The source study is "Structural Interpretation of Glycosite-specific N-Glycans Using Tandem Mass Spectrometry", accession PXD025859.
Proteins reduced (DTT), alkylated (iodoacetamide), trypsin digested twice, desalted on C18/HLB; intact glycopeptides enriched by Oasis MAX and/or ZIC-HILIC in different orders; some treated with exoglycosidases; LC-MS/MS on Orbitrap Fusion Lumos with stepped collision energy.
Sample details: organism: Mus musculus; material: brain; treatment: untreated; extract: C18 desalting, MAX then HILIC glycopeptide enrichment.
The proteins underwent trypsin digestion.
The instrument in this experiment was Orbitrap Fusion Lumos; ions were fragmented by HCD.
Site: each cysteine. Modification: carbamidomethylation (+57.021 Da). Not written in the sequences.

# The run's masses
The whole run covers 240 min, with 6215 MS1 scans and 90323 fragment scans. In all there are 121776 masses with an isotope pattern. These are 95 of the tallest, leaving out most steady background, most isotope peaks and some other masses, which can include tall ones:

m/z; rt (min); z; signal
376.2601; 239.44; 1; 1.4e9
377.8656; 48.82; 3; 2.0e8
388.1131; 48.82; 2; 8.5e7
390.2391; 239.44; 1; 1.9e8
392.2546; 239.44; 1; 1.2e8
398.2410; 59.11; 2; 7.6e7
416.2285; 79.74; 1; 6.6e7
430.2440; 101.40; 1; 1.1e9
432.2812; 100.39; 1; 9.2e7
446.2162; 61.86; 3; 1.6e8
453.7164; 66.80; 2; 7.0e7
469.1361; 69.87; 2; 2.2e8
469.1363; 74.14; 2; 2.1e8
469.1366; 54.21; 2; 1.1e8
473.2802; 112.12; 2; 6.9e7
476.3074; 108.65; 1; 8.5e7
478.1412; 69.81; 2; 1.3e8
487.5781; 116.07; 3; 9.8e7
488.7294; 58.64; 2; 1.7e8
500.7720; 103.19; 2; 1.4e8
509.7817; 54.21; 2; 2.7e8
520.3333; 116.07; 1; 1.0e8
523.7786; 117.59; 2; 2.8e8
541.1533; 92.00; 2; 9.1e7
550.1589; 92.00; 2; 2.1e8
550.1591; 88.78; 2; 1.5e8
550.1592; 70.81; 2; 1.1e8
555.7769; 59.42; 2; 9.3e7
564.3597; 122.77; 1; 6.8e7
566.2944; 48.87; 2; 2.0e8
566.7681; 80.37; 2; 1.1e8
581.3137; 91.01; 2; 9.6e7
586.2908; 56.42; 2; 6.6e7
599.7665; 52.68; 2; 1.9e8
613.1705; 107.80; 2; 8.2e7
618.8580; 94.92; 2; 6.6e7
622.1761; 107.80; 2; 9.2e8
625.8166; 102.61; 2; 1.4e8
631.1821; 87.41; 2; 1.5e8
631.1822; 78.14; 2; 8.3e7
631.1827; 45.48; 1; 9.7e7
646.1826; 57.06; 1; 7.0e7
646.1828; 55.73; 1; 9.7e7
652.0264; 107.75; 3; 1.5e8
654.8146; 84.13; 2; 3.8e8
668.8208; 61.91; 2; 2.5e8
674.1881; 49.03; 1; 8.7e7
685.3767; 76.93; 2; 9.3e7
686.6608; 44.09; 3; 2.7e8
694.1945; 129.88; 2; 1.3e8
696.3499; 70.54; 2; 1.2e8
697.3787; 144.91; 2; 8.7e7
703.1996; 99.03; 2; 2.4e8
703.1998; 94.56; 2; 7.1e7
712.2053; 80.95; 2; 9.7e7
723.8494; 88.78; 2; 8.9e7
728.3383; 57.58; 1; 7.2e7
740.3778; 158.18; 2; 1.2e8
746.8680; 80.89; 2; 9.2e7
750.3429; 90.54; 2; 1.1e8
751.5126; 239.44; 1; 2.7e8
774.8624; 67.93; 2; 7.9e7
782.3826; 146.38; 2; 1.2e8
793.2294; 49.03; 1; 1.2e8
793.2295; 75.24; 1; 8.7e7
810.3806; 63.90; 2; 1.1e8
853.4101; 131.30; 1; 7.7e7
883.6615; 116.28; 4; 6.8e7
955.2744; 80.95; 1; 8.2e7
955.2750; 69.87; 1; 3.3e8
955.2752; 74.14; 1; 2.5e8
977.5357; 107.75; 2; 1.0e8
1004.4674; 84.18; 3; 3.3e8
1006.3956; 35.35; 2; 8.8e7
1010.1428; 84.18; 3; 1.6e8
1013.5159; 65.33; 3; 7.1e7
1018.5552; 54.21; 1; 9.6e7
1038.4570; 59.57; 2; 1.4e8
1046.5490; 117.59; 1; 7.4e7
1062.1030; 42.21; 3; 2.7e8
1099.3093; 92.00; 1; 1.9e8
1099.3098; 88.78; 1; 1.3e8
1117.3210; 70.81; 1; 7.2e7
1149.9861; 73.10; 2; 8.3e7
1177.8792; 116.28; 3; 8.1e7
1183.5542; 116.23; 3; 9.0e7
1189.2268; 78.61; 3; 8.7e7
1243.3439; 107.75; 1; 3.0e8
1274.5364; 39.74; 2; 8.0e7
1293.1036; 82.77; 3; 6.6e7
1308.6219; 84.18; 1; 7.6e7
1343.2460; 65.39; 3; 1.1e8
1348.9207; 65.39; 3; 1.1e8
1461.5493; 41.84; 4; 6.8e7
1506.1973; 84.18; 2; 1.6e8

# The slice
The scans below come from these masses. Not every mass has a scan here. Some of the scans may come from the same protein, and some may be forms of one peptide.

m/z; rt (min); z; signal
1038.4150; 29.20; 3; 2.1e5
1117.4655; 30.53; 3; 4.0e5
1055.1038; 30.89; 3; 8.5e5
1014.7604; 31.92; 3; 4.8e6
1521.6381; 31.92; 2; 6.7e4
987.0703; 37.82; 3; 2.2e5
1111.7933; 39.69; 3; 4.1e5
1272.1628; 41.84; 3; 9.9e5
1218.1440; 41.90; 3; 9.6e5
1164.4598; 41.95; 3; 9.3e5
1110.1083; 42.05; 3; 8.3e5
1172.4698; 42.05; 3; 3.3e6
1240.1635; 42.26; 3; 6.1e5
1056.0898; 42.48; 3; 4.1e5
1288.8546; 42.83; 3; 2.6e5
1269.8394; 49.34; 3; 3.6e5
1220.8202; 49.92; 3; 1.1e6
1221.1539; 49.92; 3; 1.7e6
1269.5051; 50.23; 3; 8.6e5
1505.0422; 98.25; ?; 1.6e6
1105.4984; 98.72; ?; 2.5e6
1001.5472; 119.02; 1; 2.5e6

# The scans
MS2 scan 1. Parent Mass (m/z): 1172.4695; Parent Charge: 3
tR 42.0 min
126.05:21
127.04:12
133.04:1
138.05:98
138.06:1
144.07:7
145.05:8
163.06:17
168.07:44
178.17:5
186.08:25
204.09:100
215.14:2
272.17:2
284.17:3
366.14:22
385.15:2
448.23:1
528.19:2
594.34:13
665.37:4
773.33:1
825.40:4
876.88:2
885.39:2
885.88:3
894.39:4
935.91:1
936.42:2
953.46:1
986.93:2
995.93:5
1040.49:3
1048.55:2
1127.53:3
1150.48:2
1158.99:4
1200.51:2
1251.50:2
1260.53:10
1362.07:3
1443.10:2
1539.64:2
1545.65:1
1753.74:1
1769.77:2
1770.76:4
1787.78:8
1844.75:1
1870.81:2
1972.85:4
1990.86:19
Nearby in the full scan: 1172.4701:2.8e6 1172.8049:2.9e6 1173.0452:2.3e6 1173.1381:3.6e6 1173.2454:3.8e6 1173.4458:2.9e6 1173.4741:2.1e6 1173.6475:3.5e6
Candidate peptides:
1. EICSGNSSQCAPNVHK, glycosylated (about 1728 Da of glycan, composition uncertain): 90%
Labelled peaks:
- 204.09: HexNAc oxonium
- 138.05: HexNAc fragment oxonium
- 168.07: HexNAc-2H2O oxonium
- 186.08: HexNAc-H2O oxonium
- 366.14: HexHexNAc oxonium
- 1990.86: Y1
- 594.34: y5
- 1787.78: Y0
- 144.07: HexNAc fragment oxonium
- 995.93: Y1²⁺
- 665.37: y6
- 825.40: y7
- 894.39: Y0²⁺
- 1127.53: y10
- 284.17: y2
- 1040.49: y9
- 528.19: Hex2HexNAc oxonium
- 385.15: b3-H2O
- 215.14: a2
- 133.04: immonium C(cam)
- 1545.65: y14
- 448.23: internal-PNVH
- 953.46: y8
- 773.33: y14²⁺

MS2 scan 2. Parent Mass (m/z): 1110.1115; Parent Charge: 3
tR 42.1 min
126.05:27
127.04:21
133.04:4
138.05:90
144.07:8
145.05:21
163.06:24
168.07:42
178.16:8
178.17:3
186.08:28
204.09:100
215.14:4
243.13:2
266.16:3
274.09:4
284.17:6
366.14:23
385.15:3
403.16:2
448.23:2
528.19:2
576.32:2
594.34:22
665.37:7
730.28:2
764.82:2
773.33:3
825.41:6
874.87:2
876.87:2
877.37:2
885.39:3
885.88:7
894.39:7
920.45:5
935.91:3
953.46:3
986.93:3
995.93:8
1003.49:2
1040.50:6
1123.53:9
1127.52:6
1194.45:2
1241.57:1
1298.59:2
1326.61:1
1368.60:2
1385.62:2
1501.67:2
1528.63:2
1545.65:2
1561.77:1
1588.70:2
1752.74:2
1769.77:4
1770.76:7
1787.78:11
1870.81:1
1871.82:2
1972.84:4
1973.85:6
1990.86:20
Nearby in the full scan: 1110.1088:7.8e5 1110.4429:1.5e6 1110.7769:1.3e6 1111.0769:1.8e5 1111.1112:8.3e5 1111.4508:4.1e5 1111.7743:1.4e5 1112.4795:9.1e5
Candidate peptides:
1. EICSGN[+1540.5285]SSQCAPNVHK: 90%
Labelled peaks:
- 204.09: HexNAc oxonium
- 138.05: HexNAc fragment oxonium
- 168.07: HexNAc-2H2O oxonium
- 186.08: HexNAc-H2O oxonium
- 366.14: HexHexNAc oxonium
- 594.34: y5
- 1990.86: Y1
- 1787.78: Y0
- 144.07: HexNAc fragment oxonium
- 995.93: Y1²⁺
- 665.37: y6
- 894.39: Y0²⁺
- 825.41: y7
- 1127.52: y10
- 284.17: y2
- 1040.50: y9
- 215.14: a2
- 133.04: immonium C(cam)
- 773.33: y14²⁺
- 385.15: b3-H2O
- 266.16: y2-H2O
- 953.46: y8
- 764.82: y14-NH3²⁺
- 1385.62: y13
- 1368.60: y13-NH3
- 730.28: b7-H2O
- 1545.65: y14
- 448.23: internal-PNVH
- 243.13: b2
- 1528.63: y14-NH3
- 403.16: b3
- 1194.45: b11
- 528.19: Hex2HexNAc oxonium
- 1298.59: y12
- 1241.57: y11

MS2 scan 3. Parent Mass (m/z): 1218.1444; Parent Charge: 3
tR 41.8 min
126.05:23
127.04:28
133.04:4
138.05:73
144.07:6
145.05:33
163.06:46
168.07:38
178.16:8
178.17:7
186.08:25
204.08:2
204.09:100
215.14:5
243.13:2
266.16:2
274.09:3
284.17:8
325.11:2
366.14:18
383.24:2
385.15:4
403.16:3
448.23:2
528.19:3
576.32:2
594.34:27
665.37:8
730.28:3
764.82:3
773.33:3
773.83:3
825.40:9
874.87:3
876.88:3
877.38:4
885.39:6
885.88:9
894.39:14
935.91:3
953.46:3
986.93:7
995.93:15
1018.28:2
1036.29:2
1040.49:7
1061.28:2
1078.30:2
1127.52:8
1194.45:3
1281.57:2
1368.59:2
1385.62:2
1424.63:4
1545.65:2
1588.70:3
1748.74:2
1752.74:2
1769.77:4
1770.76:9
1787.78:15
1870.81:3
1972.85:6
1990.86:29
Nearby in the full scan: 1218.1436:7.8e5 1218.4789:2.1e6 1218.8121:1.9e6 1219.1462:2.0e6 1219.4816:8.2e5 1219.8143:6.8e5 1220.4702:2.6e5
Candidate peptides:
1. EICSGN[+1864.6342]SSQCAPNVHK: 90%
Labelled peaks:
- 204.09: HexNAc oxonium
- 138.05: HexNAc fragment oxonium
- 168.07: HexNAc-2H2O oxonium
- 1990.86: Y1
- 594.34: y5
- 186.08: HexNAc-H2O oxonium
- 366.14: HexHexNAc oxonium
- 995.93: Y1²⁺
- 1787.78: Y0
- 894.39: Y0²⁺
- 825.40: y7
- 284.17: y2
- 665.37: y6
- 1127.52: y10
- 1040.49: y9
- 144.07: HexNAc fragment oxonium
- 215.14: a2
- 133.04: immonium C(cam)
- 385.15: b3-H2O
- 764.82: y14-NH3²⁺
- 528.19: Hex2HexNAc oxonium
- 1194.45: b11
- 773.83: y14²⁺ isotope
- 730.28: b7-H2O
- 953.46: y8
- 403.16: b3
- 773.33: y14²⁺
- 448.23: internal-PNVH
- 266.16: y2-H2O
- 1385.62: y13
- 383.24: y3
- 1545.65: y14
- 243.13: b2
- 1368.59: y13-NH3
- 1281.57: y12-NH3

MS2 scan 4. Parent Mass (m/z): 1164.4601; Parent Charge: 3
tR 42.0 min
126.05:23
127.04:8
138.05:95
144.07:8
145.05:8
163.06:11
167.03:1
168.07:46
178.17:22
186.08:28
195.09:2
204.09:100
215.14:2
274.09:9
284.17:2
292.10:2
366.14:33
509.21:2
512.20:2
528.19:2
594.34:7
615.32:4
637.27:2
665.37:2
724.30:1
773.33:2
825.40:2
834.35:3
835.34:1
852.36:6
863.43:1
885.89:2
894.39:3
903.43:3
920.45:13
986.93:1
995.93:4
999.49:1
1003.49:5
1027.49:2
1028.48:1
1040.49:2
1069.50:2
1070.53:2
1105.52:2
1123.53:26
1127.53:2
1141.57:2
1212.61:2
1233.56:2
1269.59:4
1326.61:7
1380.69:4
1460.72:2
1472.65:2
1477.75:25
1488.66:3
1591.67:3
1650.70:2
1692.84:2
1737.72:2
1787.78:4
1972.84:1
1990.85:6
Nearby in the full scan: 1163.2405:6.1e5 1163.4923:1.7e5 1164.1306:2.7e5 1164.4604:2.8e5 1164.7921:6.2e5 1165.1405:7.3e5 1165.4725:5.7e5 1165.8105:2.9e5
Candidate peptides:
1. EICSGNSSQCAPNVHK plus an N-glycan near 1703 Da; its composition is open, taking the precursor as the M+1 isotope peak: 90%
Labelled peaks:
- 204.09: HexNAc oxonium
- 138.05: HexNAc fragment oxonium
- 168.07: HexNAc-2H2O oxonium
- 366.14: HexHexNAc oxonium
- 186.08: HexNAc-H2O oxonium
- 144.07: HexNAc fragment oxonium
- 594.34: y5
- 1990.85: Y1
- 1787.78: Y0
- 995.93: Y1²⁺
- 894.39: Y0²⁺
- 284.17: y2
- 665.37: y6
- 1127.53: y10
- 1040.49: y9
- 215.14: a2
- 773.33: y14²⁺
- 528.19: Hex2HexNAc oxonium
- 825.40: y7

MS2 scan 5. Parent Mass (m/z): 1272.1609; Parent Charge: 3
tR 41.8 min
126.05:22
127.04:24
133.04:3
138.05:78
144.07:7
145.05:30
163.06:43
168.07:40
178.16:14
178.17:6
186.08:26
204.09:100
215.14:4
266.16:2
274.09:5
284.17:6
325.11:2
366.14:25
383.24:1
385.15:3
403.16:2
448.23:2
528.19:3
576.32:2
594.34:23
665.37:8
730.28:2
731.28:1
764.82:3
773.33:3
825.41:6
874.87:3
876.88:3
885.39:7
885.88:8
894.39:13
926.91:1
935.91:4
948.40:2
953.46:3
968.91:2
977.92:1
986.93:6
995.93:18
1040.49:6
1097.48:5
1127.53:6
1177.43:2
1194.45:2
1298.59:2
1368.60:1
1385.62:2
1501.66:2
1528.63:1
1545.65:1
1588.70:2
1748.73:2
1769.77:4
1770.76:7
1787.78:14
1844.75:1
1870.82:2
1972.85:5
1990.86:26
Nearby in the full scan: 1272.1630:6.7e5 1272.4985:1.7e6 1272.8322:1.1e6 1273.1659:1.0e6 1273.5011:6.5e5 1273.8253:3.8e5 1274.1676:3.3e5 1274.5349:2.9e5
Candidate peptides:
1. EICSGNSSQCAPNVHK with an N-glycan of about 2027 Da, composition not settled: 90%
Labelled peaks:
- 204.09: HexNAc oxonium
- 138.05: HexNAc fragment oxonium
- 168.07: HexNAc-2H2O oxonium
- 1990.86: Y1
- 186.08: HexNAc-H2O oxonium
- 366.14: HexHexNAc oxonium
- 594.34: y5
- 995.93: Y1²⁺
- 1787.78: Y0
- 894.39: Y0²⁺
- 665.37: y6
- 144.07: HexNAc fragment oxonium
- 284.17: y2
- 825.41: y7
- 1040.49: y9
- 1127.53: y10
- 1097.48: Y2²⁺
- 215.14: a2
- 528.19: Hex2HexNAc oxonium
- 773.33: y14²⁺
- 385.15: b3-H2O
- 953.46: y8
- 764.82: y14-NH3²⁺
- 133.04: immonium C(cam)
- 403.16: b3
- 730.28: b7-H2O
- 1177.43: b11-NH3
- 1385.62: y13
- 1194.45: b11
- 266.16: y2-H2O
- 448.23: internal-PNVH
- 1298.59: y12
- 1528.63: y14-NH3
- 383.24: y3
- 1368.60: y13-NH3
- 1545.65: y14

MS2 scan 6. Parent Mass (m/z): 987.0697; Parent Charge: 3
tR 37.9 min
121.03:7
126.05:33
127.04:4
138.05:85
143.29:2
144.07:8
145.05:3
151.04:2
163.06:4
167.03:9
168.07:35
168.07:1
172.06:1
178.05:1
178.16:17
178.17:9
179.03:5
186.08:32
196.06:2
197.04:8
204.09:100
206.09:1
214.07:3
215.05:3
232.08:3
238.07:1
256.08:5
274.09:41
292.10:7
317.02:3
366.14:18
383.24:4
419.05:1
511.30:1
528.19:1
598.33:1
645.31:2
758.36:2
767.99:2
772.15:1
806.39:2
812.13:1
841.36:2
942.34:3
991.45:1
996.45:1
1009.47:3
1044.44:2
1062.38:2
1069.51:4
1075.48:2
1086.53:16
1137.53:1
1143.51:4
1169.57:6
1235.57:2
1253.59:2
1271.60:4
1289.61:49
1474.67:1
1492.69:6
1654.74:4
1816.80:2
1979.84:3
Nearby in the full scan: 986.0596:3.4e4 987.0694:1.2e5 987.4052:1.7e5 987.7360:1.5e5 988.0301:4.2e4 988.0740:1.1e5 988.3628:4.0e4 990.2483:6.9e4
Candidate peptides:
1. TLN[+1872.6505]CSGAHVK: 90%
Labelled peaks:
- 204.09: HexNAc oxonium
- 138.05: HexNAc fragment oxonium
- 1289.61: Y1
- 274.09: NeuAc-H2O oxonium
- 168.07: HexNAc-2H2O oxonium
- 186.08: HexNAc-H2O oxonium
- 366.14: HexHexNAc oxonium
- 1086.53: Y0
- 144.07: HexNAc fragment oxonium
- 292.10: NeuAc oxonium
- 1492.69: Y2
- 1654.74: Y3
- 383.24: y3
- 645.31: Y1²⁺
- 758.36: y7
- 1816.80: Y4
- 841.36: b8
- 528.19: Hex2HexNAc oxonium
- 598.33: y6
- 511.30: y5

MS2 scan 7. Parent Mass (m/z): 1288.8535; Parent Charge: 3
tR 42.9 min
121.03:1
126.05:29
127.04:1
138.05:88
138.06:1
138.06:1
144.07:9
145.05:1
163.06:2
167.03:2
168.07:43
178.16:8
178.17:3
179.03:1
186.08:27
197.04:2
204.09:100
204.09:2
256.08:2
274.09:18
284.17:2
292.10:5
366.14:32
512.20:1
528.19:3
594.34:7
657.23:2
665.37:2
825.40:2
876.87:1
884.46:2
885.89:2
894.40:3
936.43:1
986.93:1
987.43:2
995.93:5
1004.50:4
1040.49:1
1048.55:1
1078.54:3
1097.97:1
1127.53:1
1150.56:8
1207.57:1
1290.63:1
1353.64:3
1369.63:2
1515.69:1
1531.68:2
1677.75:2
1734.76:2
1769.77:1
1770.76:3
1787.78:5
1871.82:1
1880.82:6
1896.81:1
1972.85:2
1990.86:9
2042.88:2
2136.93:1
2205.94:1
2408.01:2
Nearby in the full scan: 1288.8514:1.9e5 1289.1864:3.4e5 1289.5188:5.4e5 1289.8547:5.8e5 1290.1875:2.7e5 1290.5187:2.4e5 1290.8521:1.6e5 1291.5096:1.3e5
Candidate peptides:
1. EICSGNSSQCAPNVHK plus an N-glycan near 2077 Da; its composition is open: 90%
Labelled peaks:
- 204.09: HexNAc oxonium
- 138.05: HexNAc fragment oxonium
- 168.07: HexNAc-2H2O oxonium
- 366.14: HexHexNAc oxonium
- 186.08: HexNAc-H2O oxonium
- 144.07: HexNAc fragment oxonium
- 1990.86: Y1
- 594.34: y5
- 995.93: Y1²⁺
- 1787.78: Y0
- 894.40: Y0²⁺
- 528.19: Hex2HexNAc oxonium
- 665.37: y6
- 284.17: y2
- 825.40: y7
- 1127.53: y10
- 1040.49: y9
- 2136.93: Y1+Fuc
- 512.20: HexHexNAcFuc oxonium

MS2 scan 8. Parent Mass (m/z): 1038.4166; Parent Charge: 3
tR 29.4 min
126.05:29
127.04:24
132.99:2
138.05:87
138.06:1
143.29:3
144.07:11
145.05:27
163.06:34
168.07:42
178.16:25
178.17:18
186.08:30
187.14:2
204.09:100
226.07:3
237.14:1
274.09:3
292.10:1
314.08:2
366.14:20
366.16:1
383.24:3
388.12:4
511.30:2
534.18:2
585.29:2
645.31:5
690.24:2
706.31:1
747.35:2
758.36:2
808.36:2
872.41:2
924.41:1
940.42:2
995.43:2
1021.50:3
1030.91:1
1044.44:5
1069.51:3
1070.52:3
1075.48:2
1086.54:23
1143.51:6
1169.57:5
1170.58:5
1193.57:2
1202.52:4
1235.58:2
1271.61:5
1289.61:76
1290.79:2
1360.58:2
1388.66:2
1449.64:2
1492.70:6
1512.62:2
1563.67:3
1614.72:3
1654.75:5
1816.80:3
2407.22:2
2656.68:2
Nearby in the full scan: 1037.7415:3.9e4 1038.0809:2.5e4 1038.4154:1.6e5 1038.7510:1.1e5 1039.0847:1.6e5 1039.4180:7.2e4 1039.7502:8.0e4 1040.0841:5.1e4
Candidate peptides:
1. TLNCSGAHVK with an N-glycan of about 2027 Da, composition not settled: 90%
Labelled peaks:
- 204.09: HexNAc oxonium
- 138.05: HexNAc fragment oxonium
- 1289.61: Y1
- 168.07: HexNAc-2H2O oxonium
- 186.08: HexNAc-H2O oxonium
- 1086.54: Y0
- 366.14: HexHexNAc oxonium
- 144.07: HexNAc fragment oxonium
- 1492.70: Y2
- 645.31: Y1²⁺
- 1654.75: Y3
- 383.24: y3
- 1816.80: Y4
- 872.41: y8
- 940.42: b9
- 758.36: y7
- 187.14: a2
- 511.30: y5
- 237.14: internal-HV

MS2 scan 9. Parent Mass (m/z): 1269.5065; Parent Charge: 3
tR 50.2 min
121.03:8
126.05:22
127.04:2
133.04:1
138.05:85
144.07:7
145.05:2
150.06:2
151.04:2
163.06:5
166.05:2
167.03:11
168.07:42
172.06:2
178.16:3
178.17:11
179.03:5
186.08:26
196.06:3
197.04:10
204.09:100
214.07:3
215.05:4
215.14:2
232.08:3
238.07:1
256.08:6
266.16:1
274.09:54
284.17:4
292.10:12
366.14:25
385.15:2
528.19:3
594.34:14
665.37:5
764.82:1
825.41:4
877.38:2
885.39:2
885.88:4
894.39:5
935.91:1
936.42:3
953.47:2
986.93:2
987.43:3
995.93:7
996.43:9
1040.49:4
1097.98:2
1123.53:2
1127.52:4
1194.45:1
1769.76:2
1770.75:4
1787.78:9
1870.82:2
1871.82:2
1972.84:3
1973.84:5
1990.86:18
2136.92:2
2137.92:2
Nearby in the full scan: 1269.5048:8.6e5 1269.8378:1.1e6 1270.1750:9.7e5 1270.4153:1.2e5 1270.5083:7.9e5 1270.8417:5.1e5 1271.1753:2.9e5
Candidate peptides:
1. EICSGN[+2018.7084]SSQCAPNVHK: 90%
Labelled peaks:
- 204.09: HexNAc oxonium
- 138.05: HexNAc fragment oxonium
- 274.09: NeuAc-H2O oxonium
- 168.07: HexNAc-2H2O oxonium
- 186.08: HexNAc-H2O oxonium
- 366.14: HexHexNAc oxonium
- 1990.86: Y1
- 594.34: y5
- 292.10: NeuAc oxonium
- 996.43: Y1²⁺ isotope
- 1787.78: Y0
- 144.07: HexNAc fragment oxonium
- 995.93: Y1²⁺
- 894.39: Y0²⁺
- 665.37: y6
- 825.41: y7
- 284.17: y2
- 1127.52: y10
- 1040.49: y9
- 528.19: Hex2HexNAc oxonium
- 2137.92: Y1+Fuc isotope
- 385.15: b3-H2O
- 215.14: a2
- 2136.92: Y1+Fuc
- 953.47: y8
- 764.82: y14-NH3²⁺
- 133.04: immonium C(cam)
- 266.16: y2-H2O
- 1194.45: b11

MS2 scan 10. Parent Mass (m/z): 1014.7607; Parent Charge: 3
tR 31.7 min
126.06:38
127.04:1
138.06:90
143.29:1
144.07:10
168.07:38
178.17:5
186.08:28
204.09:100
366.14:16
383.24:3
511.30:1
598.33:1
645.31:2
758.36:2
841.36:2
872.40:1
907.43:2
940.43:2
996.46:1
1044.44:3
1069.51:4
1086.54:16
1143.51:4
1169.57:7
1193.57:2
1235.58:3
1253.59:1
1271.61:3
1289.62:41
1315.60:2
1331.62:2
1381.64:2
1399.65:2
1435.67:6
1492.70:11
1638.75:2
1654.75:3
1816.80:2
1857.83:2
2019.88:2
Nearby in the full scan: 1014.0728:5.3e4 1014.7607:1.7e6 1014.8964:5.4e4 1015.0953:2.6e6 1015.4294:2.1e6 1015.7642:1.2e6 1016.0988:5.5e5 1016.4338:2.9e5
Candidate peptides:
1. TLNCSGAHVK carrying about 1956 Da of N-glycan of unsettled composition: 90%
Labelled peaks:
- 204.09: HexNAc oxonium
- 138.06: HexNAc fragment oxonium
- 1289.62: Y1
- 168.07: HexNAc-2H2O oxonium
- 186.08: HexNAc-H2O oxonium
- 1086.54: Y0
- 366.14: HexHexNAc oxonium
- 1492.70: Y2
- 144.07: HexNAc fragment oxonium
- 1435.67: Y1+Fuc
- 1654.75: Y3
- 383.24: y3
- 841.36: b8
- 1638.75: Y2+Fuc
- 940.43: b9
- 1816.80: Y4
- 645.31: Y1²⁺
- 758.36: y7
- 598.33: y6
- 511.30: y5
- 872.40: y8

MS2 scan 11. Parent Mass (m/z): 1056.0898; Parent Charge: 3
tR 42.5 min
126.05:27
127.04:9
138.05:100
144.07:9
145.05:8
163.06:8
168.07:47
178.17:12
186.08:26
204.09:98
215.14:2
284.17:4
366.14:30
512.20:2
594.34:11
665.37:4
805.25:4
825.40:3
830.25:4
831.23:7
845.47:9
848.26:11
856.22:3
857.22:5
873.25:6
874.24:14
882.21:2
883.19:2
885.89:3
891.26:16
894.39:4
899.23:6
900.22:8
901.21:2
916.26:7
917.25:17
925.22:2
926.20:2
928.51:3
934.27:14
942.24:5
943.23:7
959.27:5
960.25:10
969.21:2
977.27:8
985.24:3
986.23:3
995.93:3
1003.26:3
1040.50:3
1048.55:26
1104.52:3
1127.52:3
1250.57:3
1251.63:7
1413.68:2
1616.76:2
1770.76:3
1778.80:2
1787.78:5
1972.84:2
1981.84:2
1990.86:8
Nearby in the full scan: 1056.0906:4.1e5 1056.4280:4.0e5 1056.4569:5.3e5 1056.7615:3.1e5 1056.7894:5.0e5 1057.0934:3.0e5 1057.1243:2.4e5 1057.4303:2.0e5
Candidate peptides:
1. EICSGNSSQCAPNVHK plus an N-glycan near 1378 Da; its composition is open: 90%
Labelled peaks:
- 138.05: HexNAc fragment oxonium
- 204.09: HexNAc oxonium
- 168.07: HexNAc-2H2O oxonium
- 366.14: HexHexNAc oxonium
- 186.08: HexNAc-H2O oxonium
- 594.34: y5
- 144.07: HexNAc fragment oxonium
- 1990.86: Y1
- 1787.78: Y0
- 665.37: y6
- 894.39: Y0²⁺
- 284.17: y2
- 1127.52: y10
- 995.93: Y1²⁺
- 1040.50: y9
- 825.40: y7
- 215.14: a2

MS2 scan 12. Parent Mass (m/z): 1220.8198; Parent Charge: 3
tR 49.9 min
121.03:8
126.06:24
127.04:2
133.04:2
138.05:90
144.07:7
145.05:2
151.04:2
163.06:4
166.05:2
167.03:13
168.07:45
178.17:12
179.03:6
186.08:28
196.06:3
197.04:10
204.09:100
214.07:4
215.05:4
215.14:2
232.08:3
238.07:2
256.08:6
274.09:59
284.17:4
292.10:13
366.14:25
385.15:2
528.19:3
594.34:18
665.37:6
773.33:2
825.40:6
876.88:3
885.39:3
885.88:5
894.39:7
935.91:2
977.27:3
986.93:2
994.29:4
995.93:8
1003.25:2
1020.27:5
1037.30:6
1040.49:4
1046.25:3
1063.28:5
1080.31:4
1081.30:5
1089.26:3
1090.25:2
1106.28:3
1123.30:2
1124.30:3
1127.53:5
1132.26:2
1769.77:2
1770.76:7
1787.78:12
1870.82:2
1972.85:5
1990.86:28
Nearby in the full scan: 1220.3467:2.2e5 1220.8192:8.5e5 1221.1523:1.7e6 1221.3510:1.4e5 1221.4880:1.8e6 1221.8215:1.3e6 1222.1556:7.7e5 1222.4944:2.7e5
Candidate peptides:
1. EICSGN[+1872.6505]SSQCAPNVHK: 90%
Labelled peaks:
- 204.09: HexNAc oxonium
- 138.05: HexNAc fragment oxonium
- 274.09: NeuAc-H2O oxonium
- 168.07: HexNAc-2H2O oxonium
- 186.08: HexNAc-H2O oxonium
- 1990.86: Y1
- 366.14: HexHexNAc oxonium
- 594.34: y5
- 292.10: NeuAc oxonium
- 1787.78: Y0
- 995.93: Y1²⁺
- 144.07: HexNAc fragment oxonium
- 894.39: Y0²⁺
- 665.37: y6
- 825.40: y7
- 1127.53: y10
- 1040.49: y9
- 284.17: y2
- 528.19: Hex2HexNAc oxonium
- 215.14: a2
- 133.04: immonium C(cam)
- 385.15: b3-H2O
- 773.33: y14²⁺

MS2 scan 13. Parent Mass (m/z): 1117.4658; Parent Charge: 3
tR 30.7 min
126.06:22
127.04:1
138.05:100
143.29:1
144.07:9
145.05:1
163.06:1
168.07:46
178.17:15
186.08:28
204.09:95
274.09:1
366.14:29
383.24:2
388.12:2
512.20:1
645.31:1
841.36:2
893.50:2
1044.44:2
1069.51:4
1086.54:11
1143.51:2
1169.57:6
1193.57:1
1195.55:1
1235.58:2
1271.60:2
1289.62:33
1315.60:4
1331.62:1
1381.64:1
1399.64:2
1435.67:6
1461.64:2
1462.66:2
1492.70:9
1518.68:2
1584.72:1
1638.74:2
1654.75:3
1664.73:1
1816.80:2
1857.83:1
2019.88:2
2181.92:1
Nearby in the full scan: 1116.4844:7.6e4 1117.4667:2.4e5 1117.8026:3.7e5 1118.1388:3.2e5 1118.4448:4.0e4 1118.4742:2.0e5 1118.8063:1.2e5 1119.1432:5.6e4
Candidate peptides:
1. TLNCSGAHVK carrying about 2264 Da of N-glycan of unsettled composition: 90%
Labelled peaks:
- 138.05: HexNAc fragment oxonium
- 204.09: HexNAc oxonium
- 168.07: HexNAc-2H2O oxonium
- 1289.62: Y1
- 366.14: HexHexNAc oxonium
- 186.08: HexNAc-H2O oxonium
- 1086.54: Y0
- 1492.70: Y2
- 144.07: HexNAc fragment oxonium
- 1435.67: Y1+Fuc
- 1654.75: Y3
- 1638.74: Y2+Fuc
- 841.36: b8
- 1816.80: Y4
- 383.24: y3
- 512.20: HexHexNAcFuc oxonium
- 645.31: Y1²⁺

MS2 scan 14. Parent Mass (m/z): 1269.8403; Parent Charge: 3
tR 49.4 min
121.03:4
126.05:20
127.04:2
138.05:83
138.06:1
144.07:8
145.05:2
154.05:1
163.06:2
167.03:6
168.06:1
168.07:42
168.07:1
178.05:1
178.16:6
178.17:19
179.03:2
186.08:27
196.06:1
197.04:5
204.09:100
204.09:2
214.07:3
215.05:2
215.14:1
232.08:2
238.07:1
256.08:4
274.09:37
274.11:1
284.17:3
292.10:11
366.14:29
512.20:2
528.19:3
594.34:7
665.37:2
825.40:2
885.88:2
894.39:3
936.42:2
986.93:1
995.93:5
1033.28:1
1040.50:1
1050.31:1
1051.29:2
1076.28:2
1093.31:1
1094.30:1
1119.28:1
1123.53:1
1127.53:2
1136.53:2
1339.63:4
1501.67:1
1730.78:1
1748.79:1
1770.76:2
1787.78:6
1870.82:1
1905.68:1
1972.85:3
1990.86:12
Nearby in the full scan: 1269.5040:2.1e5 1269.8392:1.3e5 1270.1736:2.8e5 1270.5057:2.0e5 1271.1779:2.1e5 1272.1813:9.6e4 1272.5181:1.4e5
Candidate peptides:
1. EICSGN[+2018.7084]SSQCAPNVHK at M+1: 90%
Labelled peaks:
- 204.09: HexNAc oxonium
- 138.05: HexNAc fragment oxonium
- 168.07: HexNAc-2H2O oxonium
- 274.09: NeuAc-H2O oxonium
- 366.14: HexHexNAc oxonium
- 186.08: HexNAc-H2O oxonium
- 1990.86: Y1
- 292.10: NeuAc oxonium
- 144.07: HexNAc fragment oxonium
- 594.34: y5
- 1787.78: Y0
- 995.93: Y1²⁺
- 528.19: Hex2HexNAc oxonium
- 894.39: Y0²⁺
- 284.17: y2
- 825.40: y7
- 1127.53: y10
- 665.37: y6
- 512.20: HexHexNAcFuc oxonium
- 215.14: a2

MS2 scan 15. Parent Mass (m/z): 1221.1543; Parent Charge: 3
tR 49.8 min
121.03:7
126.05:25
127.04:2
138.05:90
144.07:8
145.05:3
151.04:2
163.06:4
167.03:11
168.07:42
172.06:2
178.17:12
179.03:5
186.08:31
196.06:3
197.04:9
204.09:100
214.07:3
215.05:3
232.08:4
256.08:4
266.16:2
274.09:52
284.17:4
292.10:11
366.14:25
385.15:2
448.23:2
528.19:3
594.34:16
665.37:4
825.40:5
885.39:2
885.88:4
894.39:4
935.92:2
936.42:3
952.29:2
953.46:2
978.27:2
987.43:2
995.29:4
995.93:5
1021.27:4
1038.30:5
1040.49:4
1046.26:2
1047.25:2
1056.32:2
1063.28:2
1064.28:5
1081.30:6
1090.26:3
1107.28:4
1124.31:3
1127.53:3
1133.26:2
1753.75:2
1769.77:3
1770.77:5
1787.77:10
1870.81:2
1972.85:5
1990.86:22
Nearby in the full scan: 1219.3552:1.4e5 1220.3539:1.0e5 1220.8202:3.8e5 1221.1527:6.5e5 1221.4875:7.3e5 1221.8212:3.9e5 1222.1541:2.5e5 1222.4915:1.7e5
Candidate peptides:
1. EICSGNSSQCAPNVHK with an N-glycan of about 1874 Da, composition not settled: 90%
Labelled peaks:
- 204.09: HexNAc oxonium
- 138.05: HexNAc fragment oxonium
- 168.07: HexNAc-2H2O oxonium
- 186.08: HexNAc-H2O oxonium
- 366.14: HexHexNAc oxonium
- 1990.86: Y1
- 594.34: y5
- 1787.77: Y0
- 144.07: HexNAc fragment oxonium
- 825.40: y7
- 995.93: Y1²⁺
- 1040.49: y9
- 284.17: y2
- 894.39: Y0²⁺
- 665.37: y6
- 1127.53: y10
- 528.19: Hex2HexNAc oxonium
- 266.16: y2-H2O
- 385.15: b3-H2O
- 448.23: internal-PNVH
- 953.46: y8

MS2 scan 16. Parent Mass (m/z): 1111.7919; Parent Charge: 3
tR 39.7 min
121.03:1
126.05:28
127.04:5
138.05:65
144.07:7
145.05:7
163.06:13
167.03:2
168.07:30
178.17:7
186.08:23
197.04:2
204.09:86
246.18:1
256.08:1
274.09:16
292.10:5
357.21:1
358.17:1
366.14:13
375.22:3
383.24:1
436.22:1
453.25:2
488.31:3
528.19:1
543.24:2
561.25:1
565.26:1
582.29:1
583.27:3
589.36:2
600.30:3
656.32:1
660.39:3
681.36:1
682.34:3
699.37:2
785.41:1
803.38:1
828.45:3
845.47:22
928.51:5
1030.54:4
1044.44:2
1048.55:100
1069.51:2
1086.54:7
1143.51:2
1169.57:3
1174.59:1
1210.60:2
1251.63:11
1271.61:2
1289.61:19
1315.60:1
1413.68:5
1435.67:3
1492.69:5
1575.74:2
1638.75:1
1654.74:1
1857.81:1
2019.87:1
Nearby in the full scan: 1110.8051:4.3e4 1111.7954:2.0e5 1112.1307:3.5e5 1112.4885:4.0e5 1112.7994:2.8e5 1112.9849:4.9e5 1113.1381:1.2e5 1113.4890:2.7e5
Candidate peptides:
1. TLNCSGAHVK with an N-glycan of about 2247 Da, composition not settled: 90%
Labelled peaks:
- 204.09: HexNAc oxonium
- 138.05: HexNAc fragment oxonium
- 168.07: HexNAc-2H2O oxonium
- 186.08: HexNAc-H2O oxonium
- 1289.61: Y1
- 274.09: NeuAc-H2O oxonium
- 366.14: HexHexNAc oxonium
- 144.07: HexNAc fragment oxonium
- 1086.54: Y0
- 1492.69: Y2
- 292.10: NeuAc oxonium
- 1435.67: Y1+Fuc
- 1654.74: Y3
- 246.18: y2
- 383.24: y3
- 1638.75: Y2+Fuc
- 528.19: Hex2HexNAc oxonium

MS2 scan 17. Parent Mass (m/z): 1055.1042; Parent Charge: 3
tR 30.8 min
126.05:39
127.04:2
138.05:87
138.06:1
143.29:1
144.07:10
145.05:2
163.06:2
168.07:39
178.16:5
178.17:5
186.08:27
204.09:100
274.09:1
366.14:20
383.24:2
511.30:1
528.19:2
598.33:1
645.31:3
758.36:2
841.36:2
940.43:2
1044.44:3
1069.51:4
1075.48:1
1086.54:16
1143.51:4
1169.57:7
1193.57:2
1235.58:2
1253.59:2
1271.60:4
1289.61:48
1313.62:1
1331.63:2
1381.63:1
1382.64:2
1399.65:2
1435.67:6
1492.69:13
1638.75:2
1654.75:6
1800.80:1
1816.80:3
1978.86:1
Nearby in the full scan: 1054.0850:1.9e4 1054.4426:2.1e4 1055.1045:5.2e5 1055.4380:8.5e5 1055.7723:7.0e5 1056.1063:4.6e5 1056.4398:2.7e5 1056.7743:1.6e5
Candidate peptides:
1. TLNCSGAHVK plus an N-glycan near 2077 Da; its composition is open: 90%
Labelled peaks:
- 204.09: HexNAc oxonium
- 138.05: HexNAc fragment oxonium
- 1289.61: Y1
- 168.07: HexNAc-2H2O oxonium
- 186.08: HexNAc-H2O oxonium
- 366.14: HexHexNAc oxonium
- 1086.54: Y0
- 1492.69: Y2
- 144.07: HexNAc fragment oxonium
- 1654.75: Y3
- 1435.67: Y1+Fuc
- 645.31: Y1²⁺
- 1816.80: Y4
- 383.24: y3
- 1638.75: Y2+Fuc
- 841.36: b8
- 758.36: y7
- 528.19: Hex2HexNAc oxonium
- 940.43: b9
- 511.30: y5
- 598.33: y6
- 1978.86: Y5

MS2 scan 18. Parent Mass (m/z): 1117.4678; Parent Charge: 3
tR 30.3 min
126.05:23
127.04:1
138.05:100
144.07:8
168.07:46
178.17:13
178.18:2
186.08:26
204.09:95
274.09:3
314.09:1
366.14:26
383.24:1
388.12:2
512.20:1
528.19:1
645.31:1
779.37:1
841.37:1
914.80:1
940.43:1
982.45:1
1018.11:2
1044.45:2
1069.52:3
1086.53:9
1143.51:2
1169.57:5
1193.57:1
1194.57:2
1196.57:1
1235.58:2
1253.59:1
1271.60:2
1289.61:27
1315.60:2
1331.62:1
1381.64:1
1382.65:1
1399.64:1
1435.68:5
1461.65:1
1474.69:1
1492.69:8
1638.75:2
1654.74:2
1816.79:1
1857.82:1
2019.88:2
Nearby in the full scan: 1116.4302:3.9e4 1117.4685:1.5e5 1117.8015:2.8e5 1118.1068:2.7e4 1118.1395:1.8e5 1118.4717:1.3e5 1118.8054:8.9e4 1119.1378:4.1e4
Candidate peptides:
1. TLNCSGAHVK plus an N-glycan near 2264 Da; its composition is open: 90%
Labelled peaks:
- 138.05: HexNAc fragment oxonium
- 204.09: HexNAc oxonium
- 168.07: HexNAc-2H2O oxonium
- 1289.61: Y1
- 366.14: HexHexNAc oxonium
- 186.08: HexNAc-H2O oxonium
- 1086.53: Y0
- 144.07: HexNAc fragment oxonium
- 1492.69: Y2
- 1435.68: Y1+Fuc
- 1654.74: Y3
- 1638.75: Y2+Fuc
- 512.20: HexHexNAcFuc oxonium
- 383.24: y3
- 940.43: b9
- 841.37: b8
- 645.31: Y1²⁺
- 528.19: Hex2HexNAc oxonium
- 1816.79: Y4

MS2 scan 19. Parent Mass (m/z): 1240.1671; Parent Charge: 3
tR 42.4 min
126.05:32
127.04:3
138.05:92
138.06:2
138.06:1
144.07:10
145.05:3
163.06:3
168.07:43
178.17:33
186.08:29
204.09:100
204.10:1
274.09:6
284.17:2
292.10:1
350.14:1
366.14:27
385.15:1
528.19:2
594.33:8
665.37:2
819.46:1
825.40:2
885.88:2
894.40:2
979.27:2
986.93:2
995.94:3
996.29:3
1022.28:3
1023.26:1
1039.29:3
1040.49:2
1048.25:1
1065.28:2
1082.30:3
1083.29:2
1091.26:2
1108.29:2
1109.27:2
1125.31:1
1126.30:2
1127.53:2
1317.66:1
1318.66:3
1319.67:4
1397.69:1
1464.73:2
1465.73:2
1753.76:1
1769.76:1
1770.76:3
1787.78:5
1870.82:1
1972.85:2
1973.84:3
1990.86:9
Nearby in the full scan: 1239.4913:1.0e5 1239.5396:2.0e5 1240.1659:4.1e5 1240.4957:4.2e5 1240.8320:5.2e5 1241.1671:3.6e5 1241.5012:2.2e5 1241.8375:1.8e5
Candidate peptides:
1. EICSGNSSQCAPNVHK carrying about 1931 Da of N-glycan of unsettled composition: 90%
Labelled peaks:
- 204.09: HexNAc oxonium
- 138.05: HexNAc fragment oxonium
- 168.07: HexNAc-2H2O oxonium
- 186.08: HexNAc-H2O oxonium
- 366.14: HexHexNAc oxonium
- 144.07: HexNAc fragment oxonium
- 1990.86: Y1
- 594.33: y5
- 1787.78: Y0
- 995.94: Y1²⁺
- 894.40: Y0²⁺
- 825.40: y7
- 284.17: y2
- 665.37: y6
- 1040.49: y9
- 1127.53: y10
- 528.19: Hex2HexNAc oxonium
- 385.15: b3-H2O

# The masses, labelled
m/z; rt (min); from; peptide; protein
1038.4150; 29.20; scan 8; TLNCSGAHVK plus an N-glycan near 2027 Da; its composition is open; Adam22
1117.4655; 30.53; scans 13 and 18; TLNCSGAHVK carrying about 2264 Da of N-glycan of unsettled composition; Adam22
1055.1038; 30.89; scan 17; TLNCSGAHVK plus an N-glycan near 2077 Da; its composition is open; Adam22
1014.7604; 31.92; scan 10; TLNCSGAHVK, glycosylated (about 1956 Da of glycan, composition uncertain); Adam22
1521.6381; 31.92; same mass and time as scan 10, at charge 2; TLNCSGAHVK plus an N-glycan near 1956 Da; its composition is open; Adam22
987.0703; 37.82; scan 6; TLN[+1872.6505]CSGAHVK; Adam22
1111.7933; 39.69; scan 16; TLNCSGAHVK plus an N-glycan near 2247 Da; its composition is open; Adam22
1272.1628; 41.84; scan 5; EICSGNSSQCAPNVHK, glycosylated (about 2027 Da of glycan, composition uncertain); Adam22
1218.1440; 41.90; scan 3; EICSGN[+1864.6342]SSQCAPNVHK; Adam22
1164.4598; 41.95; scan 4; EICSGNSSQCAPNVHK carrying about 1703 Da of N-glycan of unsettled composition, taking the precursor as the M+1 isotope peak; Adam22
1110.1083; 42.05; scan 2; EICSGN[+1540.5285]SSQCAPNVHK; Adam22
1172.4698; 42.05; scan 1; EICSGNSSQCAPNVHK with an N-glycan of about 1728 Da, composition not settled; Adam22
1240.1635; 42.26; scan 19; EICSGNSSQCAPNVHK carrying about 1931 Da of N-glycan of unsettled composition; Adam22
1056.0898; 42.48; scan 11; EICSGNSSQCAPNVHK with an N-glycan of about 1378 Da, composition not settled; Adam22
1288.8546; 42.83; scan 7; EICSGNSSQCAPNVHK plus an N-glycan near 2077 Da; its composition is open; Adam22
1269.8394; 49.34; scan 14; EICSGN[+2018.7084]SSQCAPNVHK at M+1; Adam22
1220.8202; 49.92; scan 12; EICSGN[+1872.6505]SSQCAPNVHK; Adam22
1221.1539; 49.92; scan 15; EICSGNSSQCAPNVHK plus an N-glycan near 1874 Da; its composition is open; Adam22
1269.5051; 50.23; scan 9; EICSGN[+2018.7084]SSQCAPNVHK; Adam22
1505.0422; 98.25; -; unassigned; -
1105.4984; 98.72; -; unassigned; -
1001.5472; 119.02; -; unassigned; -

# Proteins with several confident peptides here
- Scans 1, 2, 3, 4, 5, 6, 7, 8, 9, 10, 11, 12, 13, 14, 15, 16, 17, 18 and 19: 2 peptides of Disintegrin and metalloproteinase domain-containing protein 22 (Adam22, Q9R1V6). These scans cover residues 512-527 and 630-639 of its 904 residues.